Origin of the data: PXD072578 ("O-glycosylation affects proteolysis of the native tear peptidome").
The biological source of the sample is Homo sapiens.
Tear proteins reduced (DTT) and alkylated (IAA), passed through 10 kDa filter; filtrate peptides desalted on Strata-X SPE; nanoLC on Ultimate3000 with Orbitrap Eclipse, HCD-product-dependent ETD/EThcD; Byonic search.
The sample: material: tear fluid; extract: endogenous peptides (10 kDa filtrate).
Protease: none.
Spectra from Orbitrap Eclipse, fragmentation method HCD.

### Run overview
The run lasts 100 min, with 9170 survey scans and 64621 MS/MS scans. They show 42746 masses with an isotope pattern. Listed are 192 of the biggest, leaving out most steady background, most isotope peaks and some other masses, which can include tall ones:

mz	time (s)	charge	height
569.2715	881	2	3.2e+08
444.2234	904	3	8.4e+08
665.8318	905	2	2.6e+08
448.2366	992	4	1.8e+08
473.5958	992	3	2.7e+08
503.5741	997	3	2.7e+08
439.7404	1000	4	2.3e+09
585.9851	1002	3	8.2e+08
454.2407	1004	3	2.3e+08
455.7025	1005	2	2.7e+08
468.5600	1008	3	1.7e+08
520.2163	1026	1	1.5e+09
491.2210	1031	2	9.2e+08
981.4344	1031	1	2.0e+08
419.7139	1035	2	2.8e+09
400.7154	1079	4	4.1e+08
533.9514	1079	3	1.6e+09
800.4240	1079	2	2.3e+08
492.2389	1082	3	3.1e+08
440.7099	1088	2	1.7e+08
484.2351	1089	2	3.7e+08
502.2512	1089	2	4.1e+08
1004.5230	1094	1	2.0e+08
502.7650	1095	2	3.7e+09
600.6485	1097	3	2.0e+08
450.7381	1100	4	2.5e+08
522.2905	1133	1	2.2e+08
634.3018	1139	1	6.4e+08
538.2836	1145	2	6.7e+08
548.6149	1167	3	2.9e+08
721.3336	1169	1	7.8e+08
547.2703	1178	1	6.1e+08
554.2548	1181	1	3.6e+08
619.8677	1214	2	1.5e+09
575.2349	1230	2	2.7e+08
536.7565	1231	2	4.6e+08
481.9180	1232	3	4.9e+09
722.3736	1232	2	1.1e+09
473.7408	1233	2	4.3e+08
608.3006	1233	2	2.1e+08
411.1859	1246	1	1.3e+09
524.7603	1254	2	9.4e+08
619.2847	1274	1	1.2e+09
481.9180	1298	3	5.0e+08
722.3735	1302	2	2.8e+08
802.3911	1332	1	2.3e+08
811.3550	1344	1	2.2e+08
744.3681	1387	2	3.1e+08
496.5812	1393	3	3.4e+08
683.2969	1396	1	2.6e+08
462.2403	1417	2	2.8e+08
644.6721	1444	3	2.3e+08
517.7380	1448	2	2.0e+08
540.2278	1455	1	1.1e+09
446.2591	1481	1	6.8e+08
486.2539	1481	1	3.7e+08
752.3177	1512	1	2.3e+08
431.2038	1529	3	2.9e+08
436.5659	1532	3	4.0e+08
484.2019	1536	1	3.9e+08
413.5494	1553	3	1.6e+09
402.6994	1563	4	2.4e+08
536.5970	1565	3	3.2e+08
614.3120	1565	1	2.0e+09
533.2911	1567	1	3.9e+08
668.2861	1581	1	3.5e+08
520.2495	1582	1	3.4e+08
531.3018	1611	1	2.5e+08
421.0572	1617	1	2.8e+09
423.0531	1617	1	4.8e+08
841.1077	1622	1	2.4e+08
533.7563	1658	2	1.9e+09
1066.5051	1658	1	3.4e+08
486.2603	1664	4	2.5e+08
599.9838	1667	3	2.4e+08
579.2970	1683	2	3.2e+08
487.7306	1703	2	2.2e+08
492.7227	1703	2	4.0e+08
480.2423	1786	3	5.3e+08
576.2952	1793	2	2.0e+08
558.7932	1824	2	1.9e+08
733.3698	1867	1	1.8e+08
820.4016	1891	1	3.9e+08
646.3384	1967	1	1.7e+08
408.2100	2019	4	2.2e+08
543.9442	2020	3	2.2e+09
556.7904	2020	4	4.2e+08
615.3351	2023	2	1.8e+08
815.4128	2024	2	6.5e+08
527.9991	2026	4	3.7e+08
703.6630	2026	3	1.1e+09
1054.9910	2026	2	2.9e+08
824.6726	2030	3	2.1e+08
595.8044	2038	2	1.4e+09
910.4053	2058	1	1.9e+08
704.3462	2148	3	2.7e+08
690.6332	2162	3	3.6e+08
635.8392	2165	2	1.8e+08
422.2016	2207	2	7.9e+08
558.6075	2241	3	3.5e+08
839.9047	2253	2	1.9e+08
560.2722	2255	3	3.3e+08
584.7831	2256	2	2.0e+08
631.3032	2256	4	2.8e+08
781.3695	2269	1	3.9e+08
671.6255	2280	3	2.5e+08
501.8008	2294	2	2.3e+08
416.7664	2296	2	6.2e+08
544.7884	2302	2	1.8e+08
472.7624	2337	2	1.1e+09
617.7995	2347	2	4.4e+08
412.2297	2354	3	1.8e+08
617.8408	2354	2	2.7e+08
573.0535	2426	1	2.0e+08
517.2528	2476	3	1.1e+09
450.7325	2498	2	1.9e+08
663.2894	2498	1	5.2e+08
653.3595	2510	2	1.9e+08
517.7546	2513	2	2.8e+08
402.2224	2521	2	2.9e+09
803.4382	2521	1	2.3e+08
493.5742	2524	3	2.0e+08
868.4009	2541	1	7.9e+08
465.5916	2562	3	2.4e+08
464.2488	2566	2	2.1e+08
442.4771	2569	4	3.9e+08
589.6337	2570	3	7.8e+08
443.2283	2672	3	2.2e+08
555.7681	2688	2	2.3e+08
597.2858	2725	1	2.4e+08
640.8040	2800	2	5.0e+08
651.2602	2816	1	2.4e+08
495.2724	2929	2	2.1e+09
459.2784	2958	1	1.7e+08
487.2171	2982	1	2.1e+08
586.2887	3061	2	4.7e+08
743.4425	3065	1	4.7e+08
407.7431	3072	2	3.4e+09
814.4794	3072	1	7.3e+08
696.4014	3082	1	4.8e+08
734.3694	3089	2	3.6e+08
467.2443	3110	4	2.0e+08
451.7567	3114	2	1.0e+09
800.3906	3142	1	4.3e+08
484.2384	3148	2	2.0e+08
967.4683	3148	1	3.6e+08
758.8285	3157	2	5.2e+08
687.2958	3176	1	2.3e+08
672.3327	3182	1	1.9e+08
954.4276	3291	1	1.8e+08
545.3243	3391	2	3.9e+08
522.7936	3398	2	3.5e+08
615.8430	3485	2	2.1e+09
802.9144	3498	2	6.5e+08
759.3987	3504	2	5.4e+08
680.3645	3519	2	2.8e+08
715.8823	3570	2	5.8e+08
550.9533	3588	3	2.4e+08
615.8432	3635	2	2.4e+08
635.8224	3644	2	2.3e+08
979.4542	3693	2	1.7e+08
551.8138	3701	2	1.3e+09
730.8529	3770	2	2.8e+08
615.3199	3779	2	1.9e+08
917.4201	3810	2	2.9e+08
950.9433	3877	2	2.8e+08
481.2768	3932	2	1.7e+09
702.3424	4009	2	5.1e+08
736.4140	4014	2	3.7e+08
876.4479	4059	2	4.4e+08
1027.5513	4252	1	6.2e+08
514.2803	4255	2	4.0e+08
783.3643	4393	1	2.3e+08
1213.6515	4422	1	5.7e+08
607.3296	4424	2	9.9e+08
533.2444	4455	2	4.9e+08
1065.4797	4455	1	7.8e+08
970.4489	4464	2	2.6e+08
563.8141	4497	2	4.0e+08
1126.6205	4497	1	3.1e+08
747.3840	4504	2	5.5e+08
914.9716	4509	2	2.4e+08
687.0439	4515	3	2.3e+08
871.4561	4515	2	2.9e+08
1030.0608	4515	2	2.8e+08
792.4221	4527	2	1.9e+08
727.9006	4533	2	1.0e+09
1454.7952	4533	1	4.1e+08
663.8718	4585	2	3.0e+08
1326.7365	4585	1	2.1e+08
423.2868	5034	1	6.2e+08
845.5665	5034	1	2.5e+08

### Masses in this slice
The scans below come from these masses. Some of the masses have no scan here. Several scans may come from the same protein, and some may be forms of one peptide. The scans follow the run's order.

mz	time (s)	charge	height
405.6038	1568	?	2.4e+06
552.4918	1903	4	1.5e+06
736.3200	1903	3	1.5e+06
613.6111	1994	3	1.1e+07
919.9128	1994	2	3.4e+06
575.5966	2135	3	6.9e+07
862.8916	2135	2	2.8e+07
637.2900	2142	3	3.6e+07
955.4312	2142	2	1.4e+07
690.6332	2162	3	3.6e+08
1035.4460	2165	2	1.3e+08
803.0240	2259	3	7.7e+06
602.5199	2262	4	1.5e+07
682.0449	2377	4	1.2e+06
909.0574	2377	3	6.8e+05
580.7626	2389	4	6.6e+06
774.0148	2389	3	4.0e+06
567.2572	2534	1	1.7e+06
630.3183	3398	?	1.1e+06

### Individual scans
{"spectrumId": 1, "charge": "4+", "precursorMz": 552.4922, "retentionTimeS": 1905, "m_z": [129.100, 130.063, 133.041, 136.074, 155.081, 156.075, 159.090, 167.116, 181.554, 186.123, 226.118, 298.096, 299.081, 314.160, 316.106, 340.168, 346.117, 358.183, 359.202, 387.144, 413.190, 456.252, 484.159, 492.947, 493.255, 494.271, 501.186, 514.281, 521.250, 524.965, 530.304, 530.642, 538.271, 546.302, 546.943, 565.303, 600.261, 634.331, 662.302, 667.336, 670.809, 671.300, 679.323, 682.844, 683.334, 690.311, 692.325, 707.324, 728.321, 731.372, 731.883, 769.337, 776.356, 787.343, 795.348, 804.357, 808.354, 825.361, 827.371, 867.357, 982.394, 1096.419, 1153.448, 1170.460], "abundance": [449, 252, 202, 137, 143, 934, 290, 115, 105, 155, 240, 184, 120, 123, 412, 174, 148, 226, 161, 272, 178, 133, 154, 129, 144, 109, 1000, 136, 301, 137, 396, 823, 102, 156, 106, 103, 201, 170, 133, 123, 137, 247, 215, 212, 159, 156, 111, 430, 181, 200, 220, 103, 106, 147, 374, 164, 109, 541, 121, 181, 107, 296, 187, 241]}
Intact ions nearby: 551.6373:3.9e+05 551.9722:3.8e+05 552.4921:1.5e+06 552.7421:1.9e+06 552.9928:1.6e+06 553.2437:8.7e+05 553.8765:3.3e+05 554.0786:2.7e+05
Assigned peaks: y1 = 156.075; y2 = 316.106; y3 = 387.144; y4 = 501.186; y5 = 600.261; y6 = 671.300; y7 = 728.321; y8 = 825.361; y8^2 = 413.190; y13^2 = 670.809; b3 = 358.183; b4 = 521.250; b5 = 707.324; b6 = 867.357; b8 = 1096.419; b9 = 1153.448; b14^2 = 804.357; y2-H2O = 298.096; y4-NH3 = 484.159; y8-NH3 = 808.354; y13-NH3^2 = 662.302; b3-H2O = 340.168; b5-NH3 = 690.311; b14-H2O^2 = 795.348; a4 = 493.255; internal PG = 155.081; internal GK = 186.123; internal PGA = 226.118; internal NAC(cam) = 346.117; immonium Y = 136.074; immonium W = 159.090
Putative IDs:
- NSRYWC(cam)NDGKTPGAVNAC(cam)H (0.99)

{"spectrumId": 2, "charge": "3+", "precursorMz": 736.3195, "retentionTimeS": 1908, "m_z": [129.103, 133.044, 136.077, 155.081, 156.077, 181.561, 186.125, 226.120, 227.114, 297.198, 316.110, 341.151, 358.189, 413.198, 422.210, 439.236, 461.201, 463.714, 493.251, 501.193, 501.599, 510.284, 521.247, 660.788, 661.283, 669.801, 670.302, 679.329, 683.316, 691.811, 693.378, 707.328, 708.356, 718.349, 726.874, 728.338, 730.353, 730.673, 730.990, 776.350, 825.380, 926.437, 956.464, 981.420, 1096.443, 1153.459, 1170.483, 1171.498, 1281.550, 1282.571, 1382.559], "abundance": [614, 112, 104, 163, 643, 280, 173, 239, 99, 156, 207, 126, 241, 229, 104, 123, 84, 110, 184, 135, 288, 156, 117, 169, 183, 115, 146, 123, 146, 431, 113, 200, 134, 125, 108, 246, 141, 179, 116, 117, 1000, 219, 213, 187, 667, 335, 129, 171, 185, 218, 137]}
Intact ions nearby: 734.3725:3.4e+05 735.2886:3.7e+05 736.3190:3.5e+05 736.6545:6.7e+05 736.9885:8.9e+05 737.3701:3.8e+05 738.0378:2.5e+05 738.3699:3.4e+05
The same neutral mass as scan 1, at another charge and at about the same time. Shared peaks include scan 1's b5, b8, b9, y1, y2, y4, y8 and y8^2.
Assigned peaks: y1 = 156.077; y2 = 316.110; y4 = 501.193; y8 = 825.380; y8^2 = 413.198; y9 = 926.437; y9^2 = 463.714; b3 = 358.189; b4 = 521.247; b5 = 707.328; b7 = 981.420; b8 = 1096.443; b9 = 1153.459; b10 = 1281.550; b11^2 = 691.811; b3-NH3 = 341.151; internal PG = 155.081; internal GK = 186.125; internal PGA = 226.120; internal PGAVN = 439.236; immonium C(cam) = 133.044; immonium Y = 136.077
Putative IDs:
- NSRYWC(cam)NDGKTPGAVNAC(cam)H (0.99)

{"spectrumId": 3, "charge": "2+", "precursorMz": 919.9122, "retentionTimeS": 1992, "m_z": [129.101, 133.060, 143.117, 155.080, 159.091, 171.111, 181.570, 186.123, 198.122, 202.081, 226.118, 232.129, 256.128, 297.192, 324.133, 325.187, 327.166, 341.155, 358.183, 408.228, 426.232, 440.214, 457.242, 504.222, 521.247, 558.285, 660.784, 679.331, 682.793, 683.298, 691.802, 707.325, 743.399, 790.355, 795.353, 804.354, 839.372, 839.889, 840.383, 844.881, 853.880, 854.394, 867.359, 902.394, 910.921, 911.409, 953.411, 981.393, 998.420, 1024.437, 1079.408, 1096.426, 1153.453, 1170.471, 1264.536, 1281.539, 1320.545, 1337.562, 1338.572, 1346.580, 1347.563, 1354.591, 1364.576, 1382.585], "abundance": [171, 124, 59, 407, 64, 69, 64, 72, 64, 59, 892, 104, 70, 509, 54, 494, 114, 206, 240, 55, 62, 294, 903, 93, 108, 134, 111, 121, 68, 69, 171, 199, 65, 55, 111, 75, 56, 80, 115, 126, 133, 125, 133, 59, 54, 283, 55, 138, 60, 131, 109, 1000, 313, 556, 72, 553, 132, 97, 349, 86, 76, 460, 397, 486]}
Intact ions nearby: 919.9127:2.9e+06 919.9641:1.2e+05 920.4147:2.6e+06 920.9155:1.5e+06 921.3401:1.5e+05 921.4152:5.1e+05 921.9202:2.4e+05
Against scan 2, the neutral mass is about 368.13 Da lighter. Recurring here: scan 2's b3, b4, b5, b8, b9, b10 and b11^2. Shifted by that mass: scan 2's y8 to 457.242 (y5 here).
Assigned peaks: y1 = 133.060; y2 = 232.129; y5 = 457.242; y6 = 558.285; y8 = 743.399; b2 = 202.081; b3 = 358.183; b4 = 521.247; b5 = 707.325; b6 = 867.359; b7 = 981.393; b8 = 1096.426; b9 = 1153.453; b10 = 1281.539; b11 = 1382.585; b11^2 = 691.802; b14^2 = 804.354; b15^2 = 853.880; y5-NH3 = 440.214; y15-NH3^2 = 854.394; b3-NH3 = 341.155; b4-NH3 = 504.222; b8-NH3 = 1079.408; b10-NH3 = 1264.536; b11-H2O = 1364.576; b11-H2O^2 = 682.793; b11-NH3^2 = 683.298; b14-H2O^2 = 795.353; b15-H2O^2 = 844.881; a5 = 679.331; a11 = 1354.591; p-H2O^2 = 910.921; p-NH3^2 = 911.409; internal AV-CO = 143.117; internal PG = 155.080; internal AV = 171.111; internal GK = 186.123; internal PGA = 226.118; internal TPG = 256.128; internal PGAV = 325.187; internal TPGA = 327.166; immonium W = 159.091
Putative IDs:
- NSRYWC(cam)NDGKTPGAVN (0.99)

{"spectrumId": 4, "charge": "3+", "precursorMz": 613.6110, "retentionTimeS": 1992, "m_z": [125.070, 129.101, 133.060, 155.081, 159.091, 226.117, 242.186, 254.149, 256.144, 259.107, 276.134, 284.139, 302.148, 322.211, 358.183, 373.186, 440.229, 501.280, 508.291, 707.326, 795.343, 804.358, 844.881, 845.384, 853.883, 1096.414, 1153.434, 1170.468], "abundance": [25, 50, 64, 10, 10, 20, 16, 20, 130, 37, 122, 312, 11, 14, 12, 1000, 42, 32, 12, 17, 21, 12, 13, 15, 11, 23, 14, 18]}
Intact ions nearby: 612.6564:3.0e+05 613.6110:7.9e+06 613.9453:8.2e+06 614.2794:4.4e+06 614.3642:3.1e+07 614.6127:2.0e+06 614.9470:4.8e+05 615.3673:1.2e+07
The same neutral mass as scan 3, in a different charge state and at about the same time. Recurring here: scan 3's b3, b5, b8, b9, b14^2, b15^2 and y1.
Assigned peaks: y1 = 133.060; b3 = 358.183; b5 = 707.326; b8 = 1096.414; b9 = 1153.434; b14^2 = 804.358; b15^2 = 853.883; b14-H2O^2 = 795.343; b15-H2O^2 = 844.881; b15-NH3^2 = 845.384; immonium W = 159.091
Putative IDs:
- NSRYWC(cam)NDGKTPGAVN (0.90)

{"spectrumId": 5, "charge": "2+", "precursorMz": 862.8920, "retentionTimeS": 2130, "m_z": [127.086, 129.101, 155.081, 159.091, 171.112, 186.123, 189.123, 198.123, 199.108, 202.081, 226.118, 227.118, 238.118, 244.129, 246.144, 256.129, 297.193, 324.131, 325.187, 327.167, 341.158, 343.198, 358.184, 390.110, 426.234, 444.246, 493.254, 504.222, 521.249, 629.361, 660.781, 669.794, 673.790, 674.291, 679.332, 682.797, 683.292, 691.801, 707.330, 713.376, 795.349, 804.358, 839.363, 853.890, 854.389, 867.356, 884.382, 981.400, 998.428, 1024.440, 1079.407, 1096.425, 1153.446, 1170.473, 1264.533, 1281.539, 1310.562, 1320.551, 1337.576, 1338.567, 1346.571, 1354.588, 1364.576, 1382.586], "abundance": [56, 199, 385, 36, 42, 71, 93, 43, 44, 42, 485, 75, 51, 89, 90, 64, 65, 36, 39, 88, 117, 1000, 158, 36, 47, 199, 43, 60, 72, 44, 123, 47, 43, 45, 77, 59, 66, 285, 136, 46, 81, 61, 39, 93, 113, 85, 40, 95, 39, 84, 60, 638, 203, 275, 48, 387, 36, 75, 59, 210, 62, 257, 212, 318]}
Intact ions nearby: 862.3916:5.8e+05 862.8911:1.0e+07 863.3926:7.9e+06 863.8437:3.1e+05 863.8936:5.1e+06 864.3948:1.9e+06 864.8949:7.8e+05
Against scan 3, the neutral mass is about 114.04 Da lighter. Recurring here: scan 3's b6, b7, b8, b9, b10, b11, b11^2 and b14^2. Shifted by that mass: that scan's y5 to 343.198 (y4 here), y6 to 444.246 (y5 here), y8 to 629.361 (y7 here).
Assigned peaks: y2 = 189.123; y3 = 246.144; y4 = 343.198; y5 = 444.246; y7 = 629.361; b2 = 202.081; b3 = 358.184; b4 = 521.249; b5 = 707.330; b6 = 867.356; b7 = 981.400; b8 = 1096.425; b9 = 1153.446; b10 = 1281.539; b11 = 1382.586; b11^2 = 691.801; b14^2 = 804.358; y2-H2O = 171.112; y4-H2O = 325.187; y5-H2O = 426.234; b3-NH3 = 341.158; b4-NH3 = 504.222; b8-NH3 = 1079.407; b10-NH3 = 1264.533; b11-H2O = 1364.576; b11-H2O^2 = 682.797; b11-NH3^2 = 683.292; b14-H2O^2 = 795.349; a4 = 493.254; a5 = 679.332; a6 = 839.363; a11 = 1354.588; p-H2O^2 = 853.890; p-NH3^2 = 854.389; internal PG-CO = 127.086; internal PG = 155.081; internal GK = 186.123; internal TP = 199.108; internal PGA = 226.118; internal TPG-H2O = 238.118; internal TPG = 256.129; internal TPGA = 327.167; internal C(cam)ND = 390.110; immonium W = 159.091
Putative IDs:
- NSRYWC(cam)NDGKTPGAV (0.99)

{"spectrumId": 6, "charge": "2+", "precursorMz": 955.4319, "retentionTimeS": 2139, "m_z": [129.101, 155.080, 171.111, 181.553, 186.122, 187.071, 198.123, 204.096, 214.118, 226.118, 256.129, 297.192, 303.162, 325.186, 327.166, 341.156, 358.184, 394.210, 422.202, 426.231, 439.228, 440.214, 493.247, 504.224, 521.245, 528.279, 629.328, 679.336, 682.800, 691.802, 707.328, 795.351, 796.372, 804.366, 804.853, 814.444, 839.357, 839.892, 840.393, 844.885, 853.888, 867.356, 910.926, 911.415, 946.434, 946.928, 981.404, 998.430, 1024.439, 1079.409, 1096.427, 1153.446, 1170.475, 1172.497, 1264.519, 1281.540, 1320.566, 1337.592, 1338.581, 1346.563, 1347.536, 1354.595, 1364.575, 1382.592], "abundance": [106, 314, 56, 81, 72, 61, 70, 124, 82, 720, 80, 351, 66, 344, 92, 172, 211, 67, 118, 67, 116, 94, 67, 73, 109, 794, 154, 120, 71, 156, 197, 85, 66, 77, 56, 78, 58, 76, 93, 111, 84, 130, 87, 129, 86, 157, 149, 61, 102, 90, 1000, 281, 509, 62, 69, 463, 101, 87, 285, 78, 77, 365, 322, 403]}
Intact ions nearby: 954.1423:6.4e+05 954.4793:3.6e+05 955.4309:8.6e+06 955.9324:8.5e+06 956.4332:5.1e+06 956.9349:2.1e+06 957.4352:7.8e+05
Compared with scan 4, this peptide measures about 71.04 Da heavier. Shared peaks include that scan's b3, b5, b8, b9, b14^2 and b15^2. Shifted by that mass: that scan's y1 to 204.096 (y2 here).
Assigned peaks: y2 = 204.096; y3 = 303.162; y6 = 528.279; y7 = 629.328; y9 = 814.444; b3 = 358.184; b4 = 521.245; b5 = 707.328; b6 = 867.356; b7 = 981.404; b8 = 1096.427; b9 = 1153.446; b10 = 1281.540; b11 = 1382.592; b11^2 = 691.802; b14^2 = 804.366; b15^2 = 853.888; b16^2 = 910.926; y2-NH3 = 187.071; b3-NH3 = 341.156; b4-NH3 = 504.224; b8-NH3 = 1079.409; b10-NH3 = 1264.519; b11-H2O = 1364.575; b11-H2O^2 = 682.800; b14-H2O^2 = 795.351; b15-H2O^2 = 844.885; a5 = 679.336; a6 = 839.357; a11 = 1354.595; p-H2O^2 = 946.434; p-NH3^2 = 946.928; internal PG = 155.080; internal AV = 171.111; internal VN = 214.118; internal PGA = 226.118; internal TPG = 256.129; internal PGAV = 325.186; internal TPGA = 327.166; internal PGAVN = 439.228
Putative IDs:
- NSRYWC(cam)NDGKTPGAVNA (0.99)

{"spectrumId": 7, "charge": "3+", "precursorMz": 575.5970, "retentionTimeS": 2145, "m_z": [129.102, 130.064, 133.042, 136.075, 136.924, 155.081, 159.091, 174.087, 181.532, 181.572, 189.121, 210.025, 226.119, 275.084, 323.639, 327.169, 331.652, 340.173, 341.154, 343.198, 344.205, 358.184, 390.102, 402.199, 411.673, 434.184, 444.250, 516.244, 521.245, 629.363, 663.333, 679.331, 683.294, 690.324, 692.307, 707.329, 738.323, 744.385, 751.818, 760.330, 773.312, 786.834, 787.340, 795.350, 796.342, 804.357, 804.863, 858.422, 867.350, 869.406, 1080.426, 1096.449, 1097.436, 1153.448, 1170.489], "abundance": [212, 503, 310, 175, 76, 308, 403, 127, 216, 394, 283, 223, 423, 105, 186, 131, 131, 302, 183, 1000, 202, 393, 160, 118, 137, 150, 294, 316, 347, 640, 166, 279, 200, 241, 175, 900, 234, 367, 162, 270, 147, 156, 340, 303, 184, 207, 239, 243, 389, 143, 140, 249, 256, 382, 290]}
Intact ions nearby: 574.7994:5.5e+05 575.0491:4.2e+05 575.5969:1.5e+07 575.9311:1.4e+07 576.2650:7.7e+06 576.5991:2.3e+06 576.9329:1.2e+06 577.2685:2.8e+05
The same neutral mass as scan 5, at another charge and at about the same time. Shared peaks include that scan's b5, b6, b9, b14^2, y2, y4, y5 and y7.
Assigned peaks: y2 = 189.121; y4 = 343.198; y5 = 444.250; y7 = 629.363; y8 = 744.385; y9 = 858.422; b3 = 358.184; b4 = 521.245; b5 = 707.329; b6 = 867.350; b6^2 = 434.184; b9 = 1153.448; b14^2 = 804.357; b3-H2O = 340.173; b3-NH3 = 341.154; b11-NH3^2 = 683.294; b13-NH3^2 = 760.330; b14-H2O^2 = 795.350; a2 = 174.087; a5 = 679.331; internal PG = 155.081; internal PGA = 226.119; internal C(cam)N = 275.084; internal TPGA = 327.169; internal DGKT = 402.199; immonium C(cam) = 133.042; immonium Y = 136.075; immonium W = 159.091; b14^2 13C = 804.863
Putative IDs:
- NSRYWC(cam)NDGKTPGAV (0.99)

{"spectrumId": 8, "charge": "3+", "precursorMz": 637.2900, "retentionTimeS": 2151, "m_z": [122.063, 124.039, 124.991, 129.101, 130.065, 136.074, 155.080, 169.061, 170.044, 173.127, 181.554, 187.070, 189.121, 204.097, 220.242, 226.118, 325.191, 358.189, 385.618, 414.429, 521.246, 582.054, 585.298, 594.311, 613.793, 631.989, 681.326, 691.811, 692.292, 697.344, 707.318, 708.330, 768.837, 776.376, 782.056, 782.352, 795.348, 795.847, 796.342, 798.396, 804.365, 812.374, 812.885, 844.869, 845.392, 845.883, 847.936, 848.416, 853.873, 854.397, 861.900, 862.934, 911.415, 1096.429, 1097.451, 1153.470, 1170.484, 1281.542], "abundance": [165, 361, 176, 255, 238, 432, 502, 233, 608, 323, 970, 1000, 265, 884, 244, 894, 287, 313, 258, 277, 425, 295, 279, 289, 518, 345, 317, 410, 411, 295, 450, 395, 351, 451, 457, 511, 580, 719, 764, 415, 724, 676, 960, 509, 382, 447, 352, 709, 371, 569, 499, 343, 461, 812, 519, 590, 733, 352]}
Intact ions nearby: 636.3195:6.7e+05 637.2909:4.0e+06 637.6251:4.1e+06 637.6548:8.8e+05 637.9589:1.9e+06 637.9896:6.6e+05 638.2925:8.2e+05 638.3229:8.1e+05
Same neutral mass as scan 6, at another charge and at about the same time. Shared peaks include that scan's b5, b8, b9, b10, b11^2, b14^2, b15^2 and y2.
Assigned peaks: y2 = 204.097; b3 = 358.189; b4 = 521.246; b5 = 707.318; b8 = 1096.429; b9 = 1153.470; b10 = 1281.542; b11^2 = 691.811; b13^2 = 768.837; b14^2 = 804.365; b15^2 = 853.873; y2-NH3 = 187.070; y15-H2O^2 = 845.883; b14-H2O^2 = 795.348; b14-NH3^2 = 795.847; b15-H2O^2 = 844.869; b15-NH3^2 = 845.392; internal PGA = 226.118; immonium Y = 136.074; b14-NH3^2 13C = 796.342
Putative IDs:
- NSRYWC(cam)NDGKTPGAVNA (0.99)

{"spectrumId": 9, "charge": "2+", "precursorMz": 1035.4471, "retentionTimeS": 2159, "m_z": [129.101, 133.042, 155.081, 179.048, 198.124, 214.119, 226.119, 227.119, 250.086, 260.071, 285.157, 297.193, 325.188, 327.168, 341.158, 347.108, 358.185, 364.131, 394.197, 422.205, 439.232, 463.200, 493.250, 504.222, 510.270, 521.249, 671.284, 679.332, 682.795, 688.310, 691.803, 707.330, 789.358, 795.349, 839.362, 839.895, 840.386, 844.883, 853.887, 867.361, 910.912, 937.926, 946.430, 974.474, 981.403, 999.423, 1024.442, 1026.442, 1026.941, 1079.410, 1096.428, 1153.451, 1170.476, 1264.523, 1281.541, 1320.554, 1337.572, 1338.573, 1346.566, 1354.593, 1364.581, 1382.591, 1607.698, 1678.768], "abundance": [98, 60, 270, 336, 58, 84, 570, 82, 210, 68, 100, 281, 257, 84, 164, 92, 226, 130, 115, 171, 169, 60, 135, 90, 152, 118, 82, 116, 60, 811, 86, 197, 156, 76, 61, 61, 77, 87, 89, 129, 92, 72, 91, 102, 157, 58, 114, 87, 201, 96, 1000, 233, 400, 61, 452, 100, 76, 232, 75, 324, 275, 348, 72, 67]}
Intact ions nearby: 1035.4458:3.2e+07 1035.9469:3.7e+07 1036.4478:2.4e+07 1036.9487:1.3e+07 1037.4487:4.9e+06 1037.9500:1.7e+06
Relative to scan 2, this peptide measures about 137.06 Da lighter. Shared peaks include scan 2's b3, b4, b5, b7, b8, b9, b10 and b11^2. Moved by the same mass: that scan's y2 to 179.048 (y1 here), y4 to 364.131 (y3 here), y8 to 688.310 (y7 here).
Assigned peaks: y1 = 179.048; y2 = 250.086; y3 = 364.131; y4 = 463.200; y7 = 688.310; y8 = 789.358; y10 = 974.474; b3 = 358.185; b4 = 521.249; b5 = 707.330; b6 = 867.361; b7 = 981.403; b8 = 1096.428; b9 = 1153.451; b10 = 1281.541; b11 = 1382.591; b11^2 = 691.803; b14 = 1607.698; b15^2 = 853.887; b16^2 = 910.912; b17^2 = 946.430; y3-NH3 = 347.108; y7-NH3 = 671.284; y13-NH3 = 1346.566; b3-NH3 = 341.158; b4-NH3 = 504.222; b8-NH3 = 1079.410; b10-NH3 = 1264.523; b11-H2O = 1364.581; b11-H2O^2 = 682.795; b14-H2O^2 = 795.349; b15-H2O^2 = 844.883; b17-NH3^2 = 937.926; a4 = 493.250; a5 = 679.332; a6 = 839.362; a11 = 1354.593; p-H2O^2 = 1026.442; p-NH3^2 = 1026.941; internal PG = 155.081; internal VN = 214.119; internal PGA = 226.119; internal AVN = 285.157; internal PGAV = 325.188; internal TPGA = 327.168; internal PGAVN = 439.232; internal PGAVNA = 510.270; immonium C(cam) = 133.042
Putative IDs:
- NSRYWC(cam)NDGKTPGAVNAC(cam) (0.99)

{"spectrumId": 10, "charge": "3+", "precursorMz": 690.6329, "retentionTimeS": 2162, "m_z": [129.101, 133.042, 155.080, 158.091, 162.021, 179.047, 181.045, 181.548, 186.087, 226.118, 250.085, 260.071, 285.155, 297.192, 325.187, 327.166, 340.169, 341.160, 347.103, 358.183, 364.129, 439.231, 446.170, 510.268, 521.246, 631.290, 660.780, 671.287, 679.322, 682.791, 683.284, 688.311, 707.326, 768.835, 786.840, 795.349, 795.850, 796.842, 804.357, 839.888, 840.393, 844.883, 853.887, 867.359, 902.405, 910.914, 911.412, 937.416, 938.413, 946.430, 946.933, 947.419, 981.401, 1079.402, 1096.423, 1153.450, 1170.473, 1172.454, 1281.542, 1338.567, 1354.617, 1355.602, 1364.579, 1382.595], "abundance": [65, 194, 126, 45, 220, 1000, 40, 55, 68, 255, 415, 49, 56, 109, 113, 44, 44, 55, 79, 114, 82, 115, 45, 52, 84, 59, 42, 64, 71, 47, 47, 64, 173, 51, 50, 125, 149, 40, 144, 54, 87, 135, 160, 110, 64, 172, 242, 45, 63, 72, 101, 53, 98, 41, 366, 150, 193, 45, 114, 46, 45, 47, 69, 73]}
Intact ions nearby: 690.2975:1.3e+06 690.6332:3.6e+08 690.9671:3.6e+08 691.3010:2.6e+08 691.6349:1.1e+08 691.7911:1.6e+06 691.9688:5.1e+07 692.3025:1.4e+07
Same neutral mass as scan 9, at another charge and at about the same time. The peaks in common include scan 9's b11, b15^2, b16^2, b17^2, y1, y2, y3 and y7.
Assigned peaks: y1 = 179.047; y2 = 250.085; y3 = 364.129; y7 = 688.311; b3 = 358.183; b4 = 521.246; b5 = 707.326; b6 = 867.359; b7 = 981.401; b8 = 1096.423; b9 = 1153.450; b10 = 1281.542; b11 = 1382.595; b13^2 = 768.835; b14^2 = 804.357; b15^2 = 853.887; b16^2 = 910.914; b17^2 = 946.430; y3-NH3 = 347.103; y4-NH3 = 446.170; y7-NH3 = 671.287; b3-H2O = 340.169; b3-NH3 = 341.160; b8-NH3 = 1079.402; b11-H2O = 1364.579; b11-H2O^2 = 682.791; b11-NH3^2 = 683.284; b14-H2O^2 = 795.349; b14-NH3^2 = 795.850; b15-H2O^2 = 844.883; b16-NH3^2 = 902.405; b17-H2O^2 = 937.416; internal PG = 155.080; internal NA-CO = 158.091; internal NA = 186.087; internal PGA = 226.118; internal AVN = 285.155; internal PGAV = 325.187; internal TPGA = 327.166; internal PGAVN = 439.231; internal PGAVNA = 510.268; immonium C(cam) = 133.042; b16^2 13C = 911.412; b17^2 13C = 946.933
Putative IDs:
- NSRYWC(cam)NDGKTPGAVNAC(cam) (0.99)

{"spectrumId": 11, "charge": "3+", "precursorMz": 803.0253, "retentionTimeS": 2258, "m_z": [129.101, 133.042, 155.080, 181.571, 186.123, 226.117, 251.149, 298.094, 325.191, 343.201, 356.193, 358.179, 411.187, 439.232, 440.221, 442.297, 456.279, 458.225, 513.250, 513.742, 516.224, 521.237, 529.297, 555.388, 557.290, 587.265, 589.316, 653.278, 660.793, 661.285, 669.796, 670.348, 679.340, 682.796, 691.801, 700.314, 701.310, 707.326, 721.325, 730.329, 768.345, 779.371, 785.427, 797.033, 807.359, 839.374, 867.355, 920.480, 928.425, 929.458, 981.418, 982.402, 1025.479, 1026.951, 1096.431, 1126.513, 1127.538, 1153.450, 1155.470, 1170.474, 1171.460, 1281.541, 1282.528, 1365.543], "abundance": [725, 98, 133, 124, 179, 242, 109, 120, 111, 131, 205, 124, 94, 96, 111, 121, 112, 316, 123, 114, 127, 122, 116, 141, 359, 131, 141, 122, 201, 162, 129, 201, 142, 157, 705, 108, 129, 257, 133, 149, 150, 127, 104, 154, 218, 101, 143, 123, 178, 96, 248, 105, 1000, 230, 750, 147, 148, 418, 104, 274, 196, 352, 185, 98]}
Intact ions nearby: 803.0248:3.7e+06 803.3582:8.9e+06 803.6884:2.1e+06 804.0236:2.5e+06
Against scan 1, the neutral mass is about 200.11 Da heavier. Recurring here: that scan's b3, b4, b5, b6, b8 and b9. Moved by the same mass: that scan's y1 to 356.193 (y3 here), y2 to 516.224 (y4 here), y3 to 587.265 (y5 here), y4 to 701.310 (y6 here), y7 to 928.425 (y9 here).
Assigned peaks: y3 = 356.193; y4 = 516.224; y5 = 587.265; y6 = 701.310; y9 = 928.425; y10 = 1025.479; y10^2 = 513.250; y11 = 1126.513; b3 = 358.179; b4 = 521.237; b5 = 707.326; b6 = 867.355; b7 = 981.418; b8 = 1096.431; b9 = 1153.450; b10 = 1281.541; b11^2 = 691.801; b11-NH3 = 1365.543; b11-H2O^2 = 682.796; p-H2O^3 = 797.033; internal PG = 155.080; internal GK = 186.123; internal PGA = 226.117; internal HL = 251.149; internal PGAVN = 439.232; immonium C(cam) = 133.042
Putative IDs:
- NSRYWC(cam)NDGKTPGAVNAC(cam)HLS (0.99)

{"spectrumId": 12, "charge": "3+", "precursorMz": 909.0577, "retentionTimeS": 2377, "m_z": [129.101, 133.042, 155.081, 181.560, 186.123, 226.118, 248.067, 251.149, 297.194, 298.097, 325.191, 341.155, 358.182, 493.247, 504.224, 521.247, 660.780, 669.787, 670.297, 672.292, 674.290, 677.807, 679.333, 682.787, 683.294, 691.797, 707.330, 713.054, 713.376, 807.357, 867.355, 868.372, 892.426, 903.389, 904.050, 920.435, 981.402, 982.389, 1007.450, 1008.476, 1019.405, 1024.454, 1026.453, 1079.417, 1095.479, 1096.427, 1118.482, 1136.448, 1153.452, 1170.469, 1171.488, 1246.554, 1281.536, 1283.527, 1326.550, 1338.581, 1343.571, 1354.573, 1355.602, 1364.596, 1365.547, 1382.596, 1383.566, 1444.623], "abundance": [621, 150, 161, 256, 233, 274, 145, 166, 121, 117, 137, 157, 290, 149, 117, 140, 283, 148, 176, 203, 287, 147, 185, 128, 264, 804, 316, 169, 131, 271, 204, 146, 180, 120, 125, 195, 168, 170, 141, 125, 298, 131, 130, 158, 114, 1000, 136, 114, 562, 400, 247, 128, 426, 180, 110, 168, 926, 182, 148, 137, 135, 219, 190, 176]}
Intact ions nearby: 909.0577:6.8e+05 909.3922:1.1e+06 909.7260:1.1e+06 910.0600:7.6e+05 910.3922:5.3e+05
Compared with scan 11, the neutral mass is about 318.10 Da heavier. Recurring here: that scan's b4, b5, b6, b7, b8, b9, b10 and b11^2. Moved by the same mass, divided by the ion's charge: that scan's y3 to 674.290 (y6 here), y6 to 1019.405 (y9 here), y10 to 1343.571 (y13 here), y10^2 to 672.292 (y13^2 here), y11 to 1444.623 (y14 here).
Assigned peaks: y6 = 674.290; y9 = 1019.405; y10 = 1118.482; y12 = 1246.554; y13 = 1343.571; y13^2 = 672.292; y14 = 1444.623; b3 = 358.182; b4 = 521.247; b5 = 707.330; b6 = 867.355; b7 = 981.402; b8 = 1096.427; b9 = 1153.452; b10 = 1281.536; b11 = 1382.596; b11^2 = 691.797; b18^2 = 1026.453; y11-H2O = 1171.488; y13-NH3 = 1326.550; b3-NH3 = 341.155; b4-NH3 = 504.224; b8-NH3 = 1079.417; b11-H2O = 1364.596; b11-NH3 = 1365.547; b11-H2O^2 = 682.787; b11-NH3^2 = 683.294; a5 = 679.333; p-NH3^3 = 903.389; internal PG = 155.081; internal GK = 186.123; internal PGA = 226.118; internal HL = 251.149; internal C(cam)H = 298.097; immonium C(cam) = 133.042
Putative IDs:
- NSRYWC(cam)NDGKTPGAVNAC(cam)HLSC(cam)SA (0.99)

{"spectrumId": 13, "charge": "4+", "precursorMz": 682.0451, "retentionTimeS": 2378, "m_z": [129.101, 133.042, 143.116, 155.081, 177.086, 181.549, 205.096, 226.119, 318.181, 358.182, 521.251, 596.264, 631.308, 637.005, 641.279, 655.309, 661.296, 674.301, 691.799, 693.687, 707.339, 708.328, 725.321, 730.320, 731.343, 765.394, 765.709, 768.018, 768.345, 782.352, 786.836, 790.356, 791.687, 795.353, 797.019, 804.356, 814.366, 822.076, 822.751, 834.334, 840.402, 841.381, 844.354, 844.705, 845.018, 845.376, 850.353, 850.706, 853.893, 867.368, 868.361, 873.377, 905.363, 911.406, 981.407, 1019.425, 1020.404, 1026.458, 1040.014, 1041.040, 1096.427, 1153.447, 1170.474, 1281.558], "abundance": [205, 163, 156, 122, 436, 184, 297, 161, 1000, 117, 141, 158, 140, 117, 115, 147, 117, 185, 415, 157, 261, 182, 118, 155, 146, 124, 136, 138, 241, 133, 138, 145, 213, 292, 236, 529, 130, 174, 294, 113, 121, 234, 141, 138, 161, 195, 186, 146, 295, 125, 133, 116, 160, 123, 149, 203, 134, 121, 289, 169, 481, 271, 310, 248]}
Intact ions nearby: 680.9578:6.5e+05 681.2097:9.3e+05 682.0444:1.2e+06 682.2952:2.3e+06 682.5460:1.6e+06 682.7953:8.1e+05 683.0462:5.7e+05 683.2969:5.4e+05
Same neutral mass as scan 12, at another charge and at about the same time. Recurring here: that scan's b7, b8, b9, b10, b11^2, b18^2, y6 and y9.
Assigned peaks: y2 = 177.086; y6 = 674.301; y7 = 834.334; y8 = 905.363; y9 = 1019.425; b3 = 358.182; b4 = 521.251; b5 = 707.339; b6 = 867.368; b7 = 981.407; b8 = 1096.427; b9 = 1153.447; b10 = 1281.558; b10^2 = 641.279; b11^2 = 691.799; b14^2 = 804.356; b15^2 = 853.893; b18^2 = 1026.458; b19^3 = 730.320; b20^3 = 768.018; b21^3 = 797.019; b22^3 = 850.353; b14-H2O^2 = 795.353; b15-NH3^2 = 845.376; internal PG = 155.081; internal PGA = 226.119; immonium C(cam) = 133.042; b20^3 13C = 768.345
Putative IDs:
- NSRYWC(cam)NDGKTPGAVNAC(cam)HLSC(cam)SA (0.99)

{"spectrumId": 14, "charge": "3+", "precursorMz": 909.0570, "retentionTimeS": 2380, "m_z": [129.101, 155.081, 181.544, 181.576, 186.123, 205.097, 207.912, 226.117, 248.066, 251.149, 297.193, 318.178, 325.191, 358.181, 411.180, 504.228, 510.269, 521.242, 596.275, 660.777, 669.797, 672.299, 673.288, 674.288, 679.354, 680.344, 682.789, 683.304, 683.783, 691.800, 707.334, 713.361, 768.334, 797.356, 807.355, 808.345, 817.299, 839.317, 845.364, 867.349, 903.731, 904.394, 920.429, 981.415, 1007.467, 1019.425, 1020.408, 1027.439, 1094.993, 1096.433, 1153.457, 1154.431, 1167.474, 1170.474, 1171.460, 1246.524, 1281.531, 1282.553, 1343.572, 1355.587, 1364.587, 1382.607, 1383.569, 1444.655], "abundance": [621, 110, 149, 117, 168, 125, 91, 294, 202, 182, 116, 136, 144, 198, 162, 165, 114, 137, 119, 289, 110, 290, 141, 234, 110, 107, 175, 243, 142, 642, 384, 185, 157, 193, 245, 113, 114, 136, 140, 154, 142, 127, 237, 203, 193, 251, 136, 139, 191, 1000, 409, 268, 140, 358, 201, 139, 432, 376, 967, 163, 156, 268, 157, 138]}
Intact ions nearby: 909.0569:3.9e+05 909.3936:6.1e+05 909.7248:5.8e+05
The same precursor as scan 12 and at about the same time. Recurring here: that scan's b9, b10, b11, b11^2, y6, y13, y13^2 and y14.
Assigned peaks: y6 = 674.288; y12 = 1246.524; y13 = 1343.572; y13^2 = 672.299; y14 = 1444.655; b3 = 358.181; b4 = 521.242; b5 = 707.334; b6 = 867.349; b7 = 981.415; b8 = 1096.433; b9 = 1153.457; b10 = 1281.531; b11 = 1382.607; b11^2 = 691.800; b19^2 = 1094.993; b4-NH3 = 504.228; b11-H2O = 1364.587; b11-H2O^2 = 682.789; b15-NH3^2 = 845.364; internal PG = 155.081; internal GK = 186.123; internal PGA = 226.117; internal HL = 251.149; internal PGAV = 325.191; internal C(cam)HL = 411.180; internal PGAVNA = 510.269
Putative IDs:
- NSRYWC(cam)NDGKTPGAVNAC(cam)HLSC(cam)SA (0.99)

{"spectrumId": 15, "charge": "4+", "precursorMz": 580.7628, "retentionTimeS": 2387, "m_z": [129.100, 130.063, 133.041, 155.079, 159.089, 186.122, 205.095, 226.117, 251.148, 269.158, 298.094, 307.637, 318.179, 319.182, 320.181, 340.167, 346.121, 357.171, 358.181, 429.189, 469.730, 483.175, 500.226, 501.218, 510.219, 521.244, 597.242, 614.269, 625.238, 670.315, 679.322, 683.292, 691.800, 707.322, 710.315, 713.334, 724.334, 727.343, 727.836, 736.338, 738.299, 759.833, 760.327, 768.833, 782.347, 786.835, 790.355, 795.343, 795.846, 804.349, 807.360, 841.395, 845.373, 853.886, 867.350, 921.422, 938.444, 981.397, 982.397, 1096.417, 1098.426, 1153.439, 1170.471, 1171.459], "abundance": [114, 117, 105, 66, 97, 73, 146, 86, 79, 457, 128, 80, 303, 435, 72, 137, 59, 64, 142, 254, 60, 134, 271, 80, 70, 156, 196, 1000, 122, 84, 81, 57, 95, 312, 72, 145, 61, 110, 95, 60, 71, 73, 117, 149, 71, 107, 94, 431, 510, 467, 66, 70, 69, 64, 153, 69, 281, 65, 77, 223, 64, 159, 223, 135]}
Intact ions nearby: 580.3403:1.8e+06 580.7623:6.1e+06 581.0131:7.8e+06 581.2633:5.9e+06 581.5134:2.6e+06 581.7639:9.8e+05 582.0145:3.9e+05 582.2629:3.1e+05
Against scan 11, the neutral mass is about 87.03 Da lighter. Recurring here: that scan's b3, b4, b5, b6, b7, b8, b9 and b11^2. Shifted by that mass: that scan's y3 to 269.158 (y2 here), y4 to 429.189 (y3 here), y5 to 500.226 (y4 here), y6 to 614.269 (y5 here), y9 to 841.395 (y8 here).
Assigned peaks: y2 = 269.158; y3 = 429.189; y4 = 500.226; y5 = 614.269; y5^2 = 307.637; y6 = 713.334; y6^2 = 357.171; y8 = 841.395; y9 = 938.444; y9^2 = 469.730; y13^2 = 670.315; y14^2 = 727.343; y15^2 = 807.360; b3 = 358.181; b4 = 521.244; b5 = 707.322; b6 = 867.350; b7 = 981.397; b8 = 1096.417; b9 = 1153.439; b11^2 = 691.800; b13^2 = 768.833; b14^2 = 804.349; b15^2 = 853.886; y2-H2O = 251.148; y5-NH3 = 597.242; y9-NH3 = 921.422; b3-H2O = 340.167; b13-H2O^2 = 759.833; b13-NH3^2 = 760.327; b14-H2O^2 = 795.343; b14-NH3^2 = 795.846; b15-NH3^2 = 845.373; a5 = 679.322; internal PG = 155.079; internal GK = 186.122; internal PGA = 226.117; internal C(cam)H = 298.094; internal NAC(cam)H = 483.175; immonium C(cam) = 133.041; immonium W = 159.089; b7 13C = 982.397
Putative IDs:
- NSRYWC(cam)NDGKTPGAVNAC(cam)HL (0.99)

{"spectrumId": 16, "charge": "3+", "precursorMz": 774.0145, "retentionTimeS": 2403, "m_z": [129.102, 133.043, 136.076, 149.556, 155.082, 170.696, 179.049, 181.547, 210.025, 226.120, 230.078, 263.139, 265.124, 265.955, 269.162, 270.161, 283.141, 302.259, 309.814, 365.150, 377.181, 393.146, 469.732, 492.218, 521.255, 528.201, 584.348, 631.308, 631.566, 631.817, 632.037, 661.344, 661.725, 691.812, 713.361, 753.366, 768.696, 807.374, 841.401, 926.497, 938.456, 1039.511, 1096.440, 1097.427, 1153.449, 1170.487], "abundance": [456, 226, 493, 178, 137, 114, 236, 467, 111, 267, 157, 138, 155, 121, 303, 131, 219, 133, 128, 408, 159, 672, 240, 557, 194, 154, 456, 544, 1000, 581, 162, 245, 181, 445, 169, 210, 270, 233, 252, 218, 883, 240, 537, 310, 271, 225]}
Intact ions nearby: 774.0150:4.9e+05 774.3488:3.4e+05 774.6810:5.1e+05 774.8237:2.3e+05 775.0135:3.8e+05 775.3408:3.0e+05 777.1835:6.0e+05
The same neutral mass as scan 15, in a different charge state and at about the same time. Shared peaks include scan 15's b8, b9, b11^2, y2, y8, y9, y9^2 and y15^2.
Assigned peaks: y2 = 269.162; y6 = 713.361; y8 = 841.401; y9 = 938.456; y9^2 = 469.732; y10 = 1039.511; y15^2 = 807.374; b4 = 521.255; b8 = 1096.440; b9 = 1153.449; b11^2 = 691.812; internal PGA = 226.120; immonium C(cam) = 133.043; immonium Y = 136.076
Putative IDs:
- NSRYWC(cam)NDGKTPGAVNAC(cam)HL (0.90)

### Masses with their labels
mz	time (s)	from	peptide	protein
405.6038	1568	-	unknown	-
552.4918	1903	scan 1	NSRYWC(cam)NDGKTPGAVNAC(cam)H	LYZ
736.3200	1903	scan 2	NSRYWC(cam)NDGKTPGAVNAC(cam)H	LYZ
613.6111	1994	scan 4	NSRYWC(cam)NDGKTPGAVN	LYZ
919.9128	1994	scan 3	NSRYWC(cam)NDGKTPGAVN	LYZ
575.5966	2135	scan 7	NSRYWC(cam)NDGKTPGAV	LYZ
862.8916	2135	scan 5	NSRYWC(cam)NDGKTPGAV	LYZ
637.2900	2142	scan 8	NSRYWC(cam)NDGKTPGAVNA	LYZ
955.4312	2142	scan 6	NSRYWC(cam)NDGKTPGAVNA	LYZ
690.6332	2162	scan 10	NSRYWC(cam)NDGKTPGAVNAC(cam)	LYZ
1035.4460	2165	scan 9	NSRYWC(cam)NDGKTPGAVNAC(cam)	LYZ
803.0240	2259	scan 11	NSRYWC(cam)NDGKTPGAVNAC(cam)HLS	LYZ
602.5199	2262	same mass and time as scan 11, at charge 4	NSRYWC(cam)NDGKTPGAVNAC(cam)HLS	LYZ
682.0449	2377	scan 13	NSRYWC(cam)NDGKTPGAVNAC(cam)HLSC(cam)SA	LYZ
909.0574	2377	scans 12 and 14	NSRYWC(cam)NDGKTPGAVNAC(cam)HLSC(cam)SA	LYZ
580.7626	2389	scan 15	NSRYWC(cam)NDGKTPGAVNAC(cam)HL	LYZ
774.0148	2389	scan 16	NSRYWC(cam)NDGKTPGAVNAC(cam)HL	LYZ
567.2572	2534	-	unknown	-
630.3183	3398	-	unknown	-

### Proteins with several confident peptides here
- Scans 1, 2, 3, 4, 5, 6, 7, 8, 9, 10, 11, 12, 13, 14, 15 and 16: 8 peptides of Lysozyme C (LYZ, P61626). These scans cover residues 78-101 of its 148 residues.